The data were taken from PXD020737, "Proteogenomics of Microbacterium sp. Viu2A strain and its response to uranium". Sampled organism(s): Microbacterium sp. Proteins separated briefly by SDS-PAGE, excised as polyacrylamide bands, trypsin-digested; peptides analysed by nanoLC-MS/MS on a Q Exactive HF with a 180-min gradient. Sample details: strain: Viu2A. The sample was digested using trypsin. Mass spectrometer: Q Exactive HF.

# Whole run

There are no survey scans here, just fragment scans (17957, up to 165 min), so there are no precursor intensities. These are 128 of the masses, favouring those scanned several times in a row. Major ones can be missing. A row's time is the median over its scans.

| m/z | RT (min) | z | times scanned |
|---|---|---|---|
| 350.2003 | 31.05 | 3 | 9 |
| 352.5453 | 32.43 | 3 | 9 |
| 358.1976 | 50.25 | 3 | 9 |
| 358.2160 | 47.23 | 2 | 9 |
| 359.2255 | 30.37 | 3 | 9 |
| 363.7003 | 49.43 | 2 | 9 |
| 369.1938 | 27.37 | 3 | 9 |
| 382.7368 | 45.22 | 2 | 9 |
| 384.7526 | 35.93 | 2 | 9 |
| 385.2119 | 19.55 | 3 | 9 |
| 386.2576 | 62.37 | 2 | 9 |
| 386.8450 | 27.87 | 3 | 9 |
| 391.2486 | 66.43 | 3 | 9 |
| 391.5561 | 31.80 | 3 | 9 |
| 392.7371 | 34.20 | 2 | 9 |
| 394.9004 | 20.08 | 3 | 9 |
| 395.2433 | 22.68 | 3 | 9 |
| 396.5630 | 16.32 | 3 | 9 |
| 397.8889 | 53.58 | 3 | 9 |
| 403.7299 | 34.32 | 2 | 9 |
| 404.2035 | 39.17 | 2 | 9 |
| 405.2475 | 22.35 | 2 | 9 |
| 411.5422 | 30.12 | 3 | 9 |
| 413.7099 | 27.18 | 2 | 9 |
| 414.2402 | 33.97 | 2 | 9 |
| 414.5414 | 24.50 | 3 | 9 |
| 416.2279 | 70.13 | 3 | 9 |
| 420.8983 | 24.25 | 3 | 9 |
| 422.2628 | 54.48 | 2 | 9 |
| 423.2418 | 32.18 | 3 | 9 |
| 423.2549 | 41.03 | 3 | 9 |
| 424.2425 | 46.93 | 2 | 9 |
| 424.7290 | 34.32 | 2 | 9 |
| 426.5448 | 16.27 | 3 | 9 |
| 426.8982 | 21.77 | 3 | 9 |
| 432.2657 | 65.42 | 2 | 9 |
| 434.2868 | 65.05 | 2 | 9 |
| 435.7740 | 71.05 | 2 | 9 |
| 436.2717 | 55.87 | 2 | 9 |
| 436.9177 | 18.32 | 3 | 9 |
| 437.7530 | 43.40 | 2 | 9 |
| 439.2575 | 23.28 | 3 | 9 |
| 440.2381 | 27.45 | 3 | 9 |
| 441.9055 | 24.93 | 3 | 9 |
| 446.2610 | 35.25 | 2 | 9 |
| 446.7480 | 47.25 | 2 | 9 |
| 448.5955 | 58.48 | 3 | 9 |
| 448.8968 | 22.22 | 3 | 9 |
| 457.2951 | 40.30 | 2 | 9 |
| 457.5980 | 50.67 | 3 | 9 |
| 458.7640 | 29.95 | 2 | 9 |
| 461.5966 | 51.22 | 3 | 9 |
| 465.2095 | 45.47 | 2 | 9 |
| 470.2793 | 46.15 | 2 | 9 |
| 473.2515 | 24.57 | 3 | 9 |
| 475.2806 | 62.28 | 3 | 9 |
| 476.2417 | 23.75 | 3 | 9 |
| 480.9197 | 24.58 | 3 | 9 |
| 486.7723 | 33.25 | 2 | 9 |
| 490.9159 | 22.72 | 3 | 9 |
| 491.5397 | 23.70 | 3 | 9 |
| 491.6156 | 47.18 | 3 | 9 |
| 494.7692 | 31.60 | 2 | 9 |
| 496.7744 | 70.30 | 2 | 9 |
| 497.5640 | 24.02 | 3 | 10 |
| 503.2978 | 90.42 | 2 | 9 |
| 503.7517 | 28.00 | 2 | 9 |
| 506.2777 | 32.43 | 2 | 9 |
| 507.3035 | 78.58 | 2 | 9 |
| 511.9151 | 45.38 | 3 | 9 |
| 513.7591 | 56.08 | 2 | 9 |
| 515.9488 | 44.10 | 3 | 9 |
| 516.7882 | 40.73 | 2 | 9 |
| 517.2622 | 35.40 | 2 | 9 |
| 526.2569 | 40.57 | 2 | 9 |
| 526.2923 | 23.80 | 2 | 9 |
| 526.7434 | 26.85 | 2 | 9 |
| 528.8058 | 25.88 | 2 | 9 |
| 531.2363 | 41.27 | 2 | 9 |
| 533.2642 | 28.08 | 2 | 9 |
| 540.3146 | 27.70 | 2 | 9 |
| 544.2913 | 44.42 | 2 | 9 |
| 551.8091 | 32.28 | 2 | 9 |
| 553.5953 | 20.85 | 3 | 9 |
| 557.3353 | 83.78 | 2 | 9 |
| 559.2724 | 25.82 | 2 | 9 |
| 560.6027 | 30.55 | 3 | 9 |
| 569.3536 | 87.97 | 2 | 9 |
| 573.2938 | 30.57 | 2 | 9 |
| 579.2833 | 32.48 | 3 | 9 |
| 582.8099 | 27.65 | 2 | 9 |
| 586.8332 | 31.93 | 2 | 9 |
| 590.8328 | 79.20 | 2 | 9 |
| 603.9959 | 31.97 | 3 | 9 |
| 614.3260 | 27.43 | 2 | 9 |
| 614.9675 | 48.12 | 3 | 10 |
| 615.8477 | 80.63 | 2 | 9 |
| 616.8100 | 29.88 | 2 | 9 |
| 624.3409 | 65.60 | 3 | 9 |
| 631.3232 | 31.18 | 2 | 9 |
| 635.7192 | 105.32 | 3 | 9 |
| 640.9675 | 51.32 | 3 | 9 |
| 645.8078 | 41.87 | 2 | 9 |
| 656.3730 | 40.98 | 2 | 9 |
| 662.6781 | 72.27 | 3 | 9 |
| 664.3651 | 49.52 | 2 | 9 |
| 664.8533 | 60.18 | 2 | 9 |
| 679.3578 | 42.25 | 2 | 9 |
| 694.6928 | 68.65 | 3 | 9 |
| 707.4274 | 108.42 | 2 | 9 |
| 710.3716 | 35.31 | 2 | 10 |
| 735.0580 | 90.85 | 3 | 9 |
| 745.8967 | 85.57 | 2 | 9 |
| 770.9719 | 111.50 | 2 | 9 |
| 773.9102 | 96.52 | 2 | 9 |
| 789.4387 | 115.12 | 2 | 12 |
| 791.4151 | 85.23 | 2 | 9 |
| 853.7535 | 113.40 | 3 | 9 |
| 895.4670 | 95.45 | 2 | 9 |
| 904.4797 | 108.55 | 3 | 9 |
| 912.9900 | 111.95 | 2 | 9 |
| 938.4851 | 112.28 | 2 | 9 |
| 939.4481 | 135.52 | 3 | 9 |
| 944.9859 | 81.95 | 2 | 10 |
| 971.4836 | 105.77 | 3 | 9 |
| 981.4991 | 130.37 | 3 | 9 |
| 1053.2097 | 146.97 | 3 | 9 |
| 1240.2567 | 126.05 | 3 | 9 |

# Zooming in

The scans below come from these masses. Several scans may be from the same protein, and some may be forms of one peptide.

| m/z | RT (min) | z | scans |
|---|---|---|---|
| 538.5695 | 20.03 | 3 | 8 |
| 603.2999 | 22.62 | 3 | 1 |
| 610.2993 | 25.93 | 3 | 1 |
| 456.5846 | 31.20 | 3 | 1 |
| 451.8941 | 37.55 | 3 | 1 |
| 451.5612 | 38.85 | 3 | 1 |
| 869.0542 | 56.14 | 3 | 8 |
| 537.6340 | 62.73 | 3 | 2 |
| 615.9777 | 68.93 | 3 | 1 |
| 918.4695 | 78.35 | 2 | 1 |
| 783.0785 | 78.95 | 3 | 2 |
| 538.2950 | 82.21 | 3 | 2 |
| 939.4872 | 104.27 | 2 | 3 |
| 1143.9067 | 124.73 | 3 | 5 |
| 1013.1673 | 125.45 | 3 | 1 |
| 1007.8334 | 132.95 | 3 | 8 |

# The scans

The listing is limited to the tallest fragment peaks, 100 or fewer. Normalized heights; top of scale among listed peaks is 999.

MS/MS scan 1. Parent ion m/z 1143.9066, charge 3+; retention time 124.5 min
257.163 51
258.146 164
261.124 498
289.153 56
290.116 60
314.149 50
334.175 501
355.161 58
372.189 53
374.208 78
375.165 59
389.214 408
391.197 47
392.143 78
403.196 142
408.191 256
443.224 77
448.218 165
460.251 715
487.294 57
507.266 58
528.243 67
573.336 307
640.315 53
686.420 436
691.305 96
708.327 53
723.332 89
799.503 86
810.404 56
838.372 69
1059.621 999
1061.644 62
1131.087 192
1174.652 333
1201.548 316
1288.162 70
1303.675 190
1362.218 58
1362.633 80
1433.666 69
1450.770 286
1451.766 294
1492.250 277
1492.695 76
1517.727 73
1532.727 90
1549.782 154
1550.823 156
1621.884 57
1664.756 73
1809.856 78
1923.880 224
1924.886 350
Suggested sequence: GYINPYFVTDPERQEAVFEDPYILIANQK, about even or GYLNPYFVTDPERQEAVFEDPYILIANQK, about even
I/L variants: identical fragment masses.
Source protein: Chaperonin GroEL (groL, A0ACD4B3T3, Microbacterium maritypicum)
Annotation, assuming the first: 1059.621 y9 | 460.251 y4 | 334.175 b3 | 261.124 int. PY | 686.420 y6 | 389.214 y3 | 1174.652 y10 | 573.336 y5 | 1451.766 y12 iso1 | 1450.770 y12 | 408.191 int. PYF | 1303.675 y11 | 448.218 b4 | 258.146 y2-NH3 | 691.305 b6-NH3 | 723.332 int. PYFVTD | 799.503 y7 | 1809.856 b15 | 374.208 int. PYI | 392.143 int. FED | 443.224 y4-NH3 | 1288.162 y22²⁺ | 838.372 b7-NH3 | 528.243 b5-NH3 | 375.165 int. NPY | 487.294 int. PYIL | 372.189 y3-NH3 | 708.327 b6 | 257.163 y2-H2O | 391.197 int. YIN

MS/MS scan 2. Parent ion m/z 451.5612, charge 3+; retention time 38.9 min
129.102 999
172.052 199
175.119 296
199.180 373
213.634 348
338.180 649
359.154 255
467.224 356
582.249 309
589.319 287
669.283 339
Suggested sequence: LLKDDVSDEYR, almost certain
Source protein: Phosphoglycerate dehydrogenase (serA, A0ACD4B1K4, Microbacterium maritypicum)
Annotation: 338.180 y2 | 199.180 a2 | 467.224 y3 | 669.283 y5 | 582.249 y4 | 175.119 y1 | 359.154 int. KDD

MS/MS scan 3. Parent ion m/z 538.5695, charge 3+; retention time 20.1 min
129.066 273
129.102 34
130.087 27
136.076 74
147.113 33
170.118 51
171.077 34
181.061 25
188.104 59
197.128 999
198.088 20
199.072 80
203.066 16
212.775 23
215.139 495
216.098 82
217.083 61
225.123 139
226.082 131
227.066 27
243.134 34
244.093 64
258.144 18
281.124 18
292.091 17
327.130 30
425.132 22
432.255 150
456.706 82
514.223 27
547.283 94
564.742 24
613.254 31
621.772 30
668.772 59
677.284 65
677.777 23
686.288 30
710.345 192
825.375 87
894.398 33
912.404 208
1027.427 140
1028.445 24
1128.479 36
Suggested sequence: EIENTDSDYDREK, almost certain
Source protein: Chaperonin GroEL (groL, A0ACD4B3T3, Microbacterium maritypicum)
Annotation: 215.139 a2 | 912.404 y7 | 710.345 y5 | 432.255 y3 | 1027.427 y8 | 225.123 b2-H2O | 226.082 int. EN-H2O | 547.283 y4 | 825.375 y6 | 456.706 y7²⁺ | 216.098 int. NT | 199.072 int. TD-H2O | 136.076 Y immonium | 677.284 y11-H2O²⁺ | 244.093 int. EN | 217.083 int. TD | 188.104 int. NT-CO | 1128.479 y9 | 243.134 b2 | 129.102 y1-H2O | 894.398 y7-H2O | 147.113 y1 | 613.254 y10-NH3²⁺ | 621.772 y10²⁺ | 686.288 y11²⁺ | 514.223 y8²⁺ | 130.087 y1-NH3 | 564.742 y9²⁺ | 677.777 y11-NH3²⁺ | 198.088 int. NT-H2O | 258.144 y2-H2O | 203.066 int. DS

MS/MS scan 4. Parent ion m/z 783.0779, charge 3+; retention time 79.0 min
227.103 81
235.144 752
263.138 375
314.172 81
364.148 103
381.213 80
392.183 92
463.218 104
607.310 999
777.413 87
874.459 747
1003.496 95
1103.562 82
Suggested sequence: VYEAIVKGENIQEPGIPESFK, highly likely
Source protein: DNA-directed RNA polymerase subunit beta (rpoB, A0AAD3X169, Microbacterium maritypicum)
Annotation: 607.310 y5 | 235.144 a2 | 874.459 y8 | 263.138 b2 | 463.218 b4 | 364.148 int. YEA | 1003.496 y9 | 392.183 b3 | 777.413 y7 | 1103.562 b10 | 227.103 int. EP | 314.172 int. EAI | 381.213 y3

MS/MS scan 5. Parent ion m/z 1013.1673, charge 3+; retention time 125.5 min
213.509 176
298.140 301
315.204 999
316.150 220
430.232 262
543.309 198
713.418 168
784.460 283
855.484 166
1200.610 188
Suggested sequence: VSELPSGQGLNAATGEYVDM[Oxidation]FAAGIIDPAK, about even
Source protein: Chaperonin GroEL (groL, A0ACD4B3T3, Microbacterium maritypicum), if the peptide is right
Annotation: 315.204 y3 | 298.140 b3-H2O | 784.460 y8 | 430.232 y4 | 316.150 b3 | 543.309 y5 | 713.418 y7 | 855.484 y9

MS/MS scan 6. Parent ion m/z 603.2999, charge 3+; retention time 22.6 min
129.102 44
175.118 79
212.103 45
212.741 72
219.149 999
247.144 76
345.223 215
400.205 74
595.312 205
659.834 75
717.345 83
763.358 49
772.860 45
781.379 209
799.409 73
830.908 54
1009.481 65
Suggested sequence: FVQDEPRHPNQDVAR, almost certain
Source protein: Carbonic anhydrase (NMQ05_12100, A0ACD4B2T9, Microbacterium maritypicum)
Annotation: 219.149 a2 | 345.223 y3 | 781.379 y13²⁺ | 595.312 y10²⁺ | 717.345 y12²⁺ | 175.118 y1 | 247.144 b2 | 659.834 y11²⁺ | 400.205 y7²⁺ | 799.409 y7 | 1009.481 b8 | 830.908 y14²⁺ | 772.860 b13-H2O²⁺ | 212.103 int. PN

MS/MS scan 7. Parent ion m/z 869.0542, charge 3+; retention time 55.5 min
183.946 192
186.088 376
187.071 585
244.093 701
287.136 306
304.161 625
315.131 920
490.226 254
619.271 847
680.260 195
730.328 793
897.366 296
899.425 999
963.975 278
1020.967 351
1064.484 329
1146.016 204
Suggested sequence: AGGEYSDQPLQPPRPDYDEGEER, almost certain
Source protein: FHA domain-containing protein (PWF71_14210, A0AAJ5VA24, Microbacterium maritypicum)
Annotation: 899.425 y15²⁺ | 315.131 b4 | 619.271 y5 | 730.328 y12²⁺ | 244.093 int. DQ | 304.161 y2 | 187.071 int. GE | 186.088 b3 | 1020.967 y17²⁺ | 1064.484 y18²⁺ | 287.136 y2-NH3 | 897.366 y7 | 490.226 y4 | 1146.016 y19²⁺ | 680.260 b7

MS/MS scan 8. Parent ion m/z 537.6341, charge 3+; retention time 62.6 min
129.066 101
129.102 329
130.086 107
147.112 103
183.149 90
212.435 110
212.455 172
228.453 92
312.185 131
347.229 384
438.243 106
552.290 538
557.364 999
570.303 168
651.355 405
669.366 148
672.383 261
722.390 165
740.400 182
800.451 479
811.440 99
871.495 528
Suggested sequence: EGLRNVAAGADPISLK, almost certain
Source protein: Chaperonin GroEL (groL, A0ACD4B3T3, Microbacterium maritypicum)
Annotation: 557.364 y5 | 552.290 b5-H2O | 871.495 y9 | 800.451 y8 | 651.355 b6-H2O | 347.229 y3 | 129.102 y1-H2O | 672.383 y6 | 740.400 b7 | 570.303 b5 | 722.390 b7-H2O | 669.366 b6 | 130.086 y1-NH3 | 438.243 b4-H2O | 147.112 y1 | 129.066 int. AG | 811.440 b8

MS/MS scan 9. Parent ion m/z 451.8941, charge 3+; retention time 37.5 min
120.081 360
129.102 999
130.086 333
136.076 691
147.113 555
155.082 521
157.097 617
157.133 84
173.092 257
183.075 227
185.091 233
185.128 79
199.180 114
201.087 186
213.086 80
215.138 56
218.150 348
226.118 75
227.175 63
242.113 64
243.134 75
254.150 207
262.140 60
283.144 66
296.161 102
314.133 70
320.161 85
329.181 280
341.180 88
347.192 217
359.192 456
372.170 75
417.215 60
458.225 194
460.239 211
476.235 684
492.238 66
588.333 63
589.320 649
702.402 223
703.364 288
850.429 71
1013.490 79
Suggested sequence: SPGVYFDKTPDK, almost certain
Source protein: DNA-directed RNA polymerase subunit beta (rpoB, A0AAD3X169, Microbacterium maritypicum)
Annotation: 129.102 y1-H2O | 136.076 Y immonium | 157.097 a2 | 147.113 y1 | 155.082 int. PG | 359.192 y3 | 120.081 F immonium | 130.086 y1-NH3 | 703.364 y6 | 185.091 b2 | 460.239 y4 | 254.150 int. PGV | 341.180 b4 | 320.161 int. GVY | 213.086 int. PD | 1013.490 y8 | 850.429 y7 | 314.133 int. TPD | 242.113 b3 | 588.333 y5 | 417.215 int. PGVY | 262.140 y2
Likely co-fragmented peptide: EALLEEAK [z=2] - 201.087 b2 | 218.150 y2 | 347.192 y3 | 476.235 y4 | 589.320 y5 | 702.402 y6

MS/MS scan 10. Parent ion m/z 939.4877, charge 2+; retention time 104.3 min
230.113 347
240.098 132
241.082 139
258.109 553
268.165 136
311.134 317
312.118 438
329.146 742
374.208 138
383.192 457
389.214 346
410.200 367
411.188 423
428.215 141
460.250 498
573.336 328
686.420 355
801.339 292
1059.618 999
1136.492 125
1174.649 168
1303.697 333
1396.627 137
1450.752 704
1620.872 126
Suggested sequence: QEAVFEDPYILIANQK, almost certain
Source protein: Chaperonin GroEL (groL, A0ACD4B3T3, Microbacterium maritypicum)
Annotation: 1059.618 y9 | 329.146 b3 | 1450.752 y12 | 258.109 b2 | 460.250 y4 | 312.118 b3-NH3 | 411.188 b4-NH3 | 410.200 b4-H2O | 686.420 y6 | 230.113 a2 | 389.214 y3 | 1303.697 y11 | 573.336 y5 | 311.134 b3-H2O | 801.339 b7-H2O | 1174.649 y10 | 428.215 b4 | 241.082 b2-NH3 | 374.208 int. PYI | 240.098 b2-H2O | 1620.872 y14

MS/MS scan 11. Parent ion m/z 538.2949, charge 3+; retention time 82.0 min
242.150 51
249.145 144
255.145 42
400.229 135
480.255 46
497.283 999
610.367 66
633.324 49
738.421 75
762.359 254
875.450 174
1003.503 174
Suggested sequence: KLDFEEIQIPAGPR, highly likely
Source protein: Energy-dependent translational throttle protein EttA (ettA, A0ACD4B1E5, Microbacterium maritypicum)
Annotation: 497.283 y5 | 762.359 b6 | 1003.503 b8 | 875.450 b7 | 249.145 y5²⁺ | 400.229 y4 | 738.421 y7 | 610.367 y6 | 242.150 int. IQ | 633.324 b5 | 480.255 y5-NH3 | 255.145 y2-NH3

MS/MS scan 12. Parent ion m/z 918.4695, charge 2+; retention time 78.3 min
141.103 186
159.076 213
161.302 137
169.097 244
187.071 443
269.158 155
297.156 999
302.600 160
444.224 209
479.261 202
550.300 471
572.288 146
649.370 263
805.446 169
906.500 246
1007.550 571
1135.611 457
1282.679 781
Suggested sequence: DAAPAQFQTTGVVAGFQK, almost certain
Source protein: Peptidyl-prolyl cis-trans isomerase (F6W70_06600, A0AAD3X4C4, Microbacterium maritypicum)
Annotation: 297.156 int. PAQ | 1282.679 y12 | 1007.550 y10 | 550.300 y5 | 1135.611 y11 | 187.071 b2 | 649.370 y6 | 906.500 y9 | 169.097 int. AP | 159.076 a2 | 444.224 int. PAQF | 479.261 y4 | 141.103 int. AP-CO | 805.446 y8

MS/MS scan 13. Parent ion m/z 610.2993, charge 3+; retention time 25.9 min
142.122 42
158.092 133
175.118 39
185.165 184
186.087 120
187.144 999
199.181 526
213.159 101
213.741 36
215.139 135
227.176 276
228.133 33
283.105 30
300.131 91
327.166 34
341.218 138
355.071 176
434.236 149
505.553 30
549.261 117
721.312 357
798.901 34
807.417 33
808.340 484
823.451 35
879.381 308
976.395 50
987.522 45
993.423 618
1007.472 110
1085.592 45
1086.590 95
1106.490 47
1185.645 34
Suggested sequence: unknown

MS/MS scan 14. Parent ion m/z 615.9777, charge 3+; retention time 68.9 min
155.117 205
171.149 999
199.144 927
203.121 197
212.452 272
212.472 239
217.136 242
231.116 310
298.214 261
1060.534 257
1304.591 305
Suggested sequence: VVVMLDEGGTQEYHLR, highly likely
Source protein: DNA-directed RNA polymerase subunit beta (rpoB, A0AAD3X169, Microbacterium maritypicum)
Annotation: 171.149 a2 | 199.144 b2 | 231.116 int. VM | 1304.591 y11 | 298.214 b3 | 1060.534 y9 | 203.121 int. VM-CO

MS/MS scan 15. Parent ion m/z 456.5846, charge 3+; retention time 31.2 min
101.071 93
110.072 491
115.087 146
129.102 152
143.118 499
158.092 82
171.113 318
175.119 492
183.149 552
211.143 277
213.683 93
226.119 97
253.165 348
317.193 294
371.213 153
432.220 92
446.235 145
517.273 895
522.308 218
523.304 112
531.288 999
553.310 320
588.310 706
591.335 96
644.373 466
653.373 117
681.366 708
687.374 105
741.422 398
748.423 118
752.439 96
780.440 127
Suggested sequence: LRPGEQVAAEAAR, almost certain
Source protein: DNA-directed RNA polymerase subunit beta (rpoB, A0AAD3X169, Microbacterium maritypicum)
Annotation: 517.273 y5 | 681.366 b6 | 588.310 y6 | 143.118 int. VA-CO | 175.119 y1 | 253.165 b2-NH3 | 553.310 b5 | 171.113 int. VA | 317.193 y3 | 446.235 y4 | 780.440 b7 | 653.373 a6 | 687.374 y7 | 752.439 a7 | 101.071 Q immonium | 158.092 y1-NH3

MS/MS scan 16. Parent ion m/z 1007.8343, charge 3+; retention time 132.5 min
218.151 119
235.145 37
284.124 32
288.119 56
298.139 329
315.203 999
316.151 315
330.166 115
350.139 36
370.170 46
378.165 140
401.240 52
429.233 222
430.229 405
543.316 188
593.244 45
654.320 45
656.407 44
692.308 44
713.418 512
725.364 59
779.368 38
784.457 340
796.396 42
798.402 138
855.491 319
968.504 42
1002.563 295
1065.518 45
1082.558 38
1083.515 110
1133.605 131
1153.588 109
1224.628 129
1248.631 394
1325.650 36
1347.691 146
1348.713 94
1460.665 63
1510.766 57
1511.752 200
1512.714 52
Suggested sequence: VSELPSGQGLNAATGEYVDMFAAGIIDPAK, almost certain
Source protein: Chaperonin GroEL (groL, A0ACD4B3T3, Microbacterium maritypicum)
Annotation: 315.203 y3 | 713.418 y7 | 430.229 y4 | 1248.631 y12 | 784.457 y8 | 298.139 b3-H2O | 855.491 y9 | 316.151 b3 | 1002.563 y10 | 429.233 b4 | 1511.752 b16 | 543.316 y5 | 1347.691 y13 | 378.165 int. YVD | 798.402 b8 | 1133.605 y11 | 1224.628 b13 | 218.151 y2 | 330.166 int. SEL | 1153.588 b12 | 1510.766 y14 | 288.119 int. TGE | 401.240 a4 | 370.170 int. PSGQ | 1065.518 b11-NH3 | 656.407 y6 | 968.504 b10 | 1082.558 b11 | 1325.650 b14 | 284.124 int. DPA

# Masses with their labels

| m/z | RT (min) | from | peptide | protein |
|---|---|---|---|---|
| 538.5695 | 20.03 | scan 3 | EIENTDSDYDREK | groL |
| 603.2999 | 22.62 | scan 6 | FVQDEPRHPNQDVAR | Carbonic anhydrase (A0ACD4B2T9) |
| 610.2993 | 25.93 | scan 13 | unassigned | - |
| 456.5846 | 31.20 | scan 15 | LRPGEQVAAEAAR | rpoB |
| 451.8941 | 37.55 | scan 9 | SPGVYFDKTPDK | rpoB |
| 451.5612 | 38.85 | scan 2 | LLKDDVSDEYR | serA |
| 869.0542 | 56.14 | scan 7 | AGGEYSDQPLQPPRPDYDEGEER | FHA domain-containing protein (A0AAJ5VA24) |
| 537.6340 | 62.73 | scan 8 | EGLRNVAAGADPISLK | groL |
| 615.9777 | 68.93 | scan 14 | VVVMLDEGGTQEYHLR | rpoB |
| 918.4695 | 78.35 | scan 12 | DAAPAQFQTTGVVAGFQK | Peptidyl-prolyl cis-trans isomerase (A0AAD3X4C4) |
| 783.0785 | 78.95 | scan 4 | VYEAIVKGENIQEPGIPESFK | rpoB |
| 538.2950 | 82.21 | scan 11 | KLDFEEIQIPAGPR | ettA |
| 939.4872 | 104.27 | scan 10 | QEAVFEDPYILIANQK | groL |
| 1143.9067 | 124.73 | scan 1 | GYINPYFVTDPERQEAVFEDPYILIANQK (I or L uncertain) | groL |
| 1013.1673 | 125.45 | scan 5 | VSELPSGQGLNAATGEYVDM[Oxidation]FAAGIIDPAK (uncertain) | groL, if the peptide is right |
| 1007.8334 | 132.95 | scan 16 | VSELPSGQGLNAATGEYVDMFAAGIIDPAK | groL |

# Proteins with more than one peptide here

- Scans 1, 3, 8, 10 and 16: 5 peptides of Chaperonin GroEL (groL, A0ACD4B3T3, Microbacterium maritypicum). These scans cover residues 101-116, 196-224, 350-362 and 467-496 of its 539 residues. Scan 5 may belong here too.
- Scans 4, 9, 14 and 15: 4 peptides of DNA-directed RNA polymerase subunit beta (rpoB, A0AAD3X169, Microbacterium maritypicum). These scans cover residues 170-181, 269-281, 650-665 and 1092-1112 of its 1167 residues.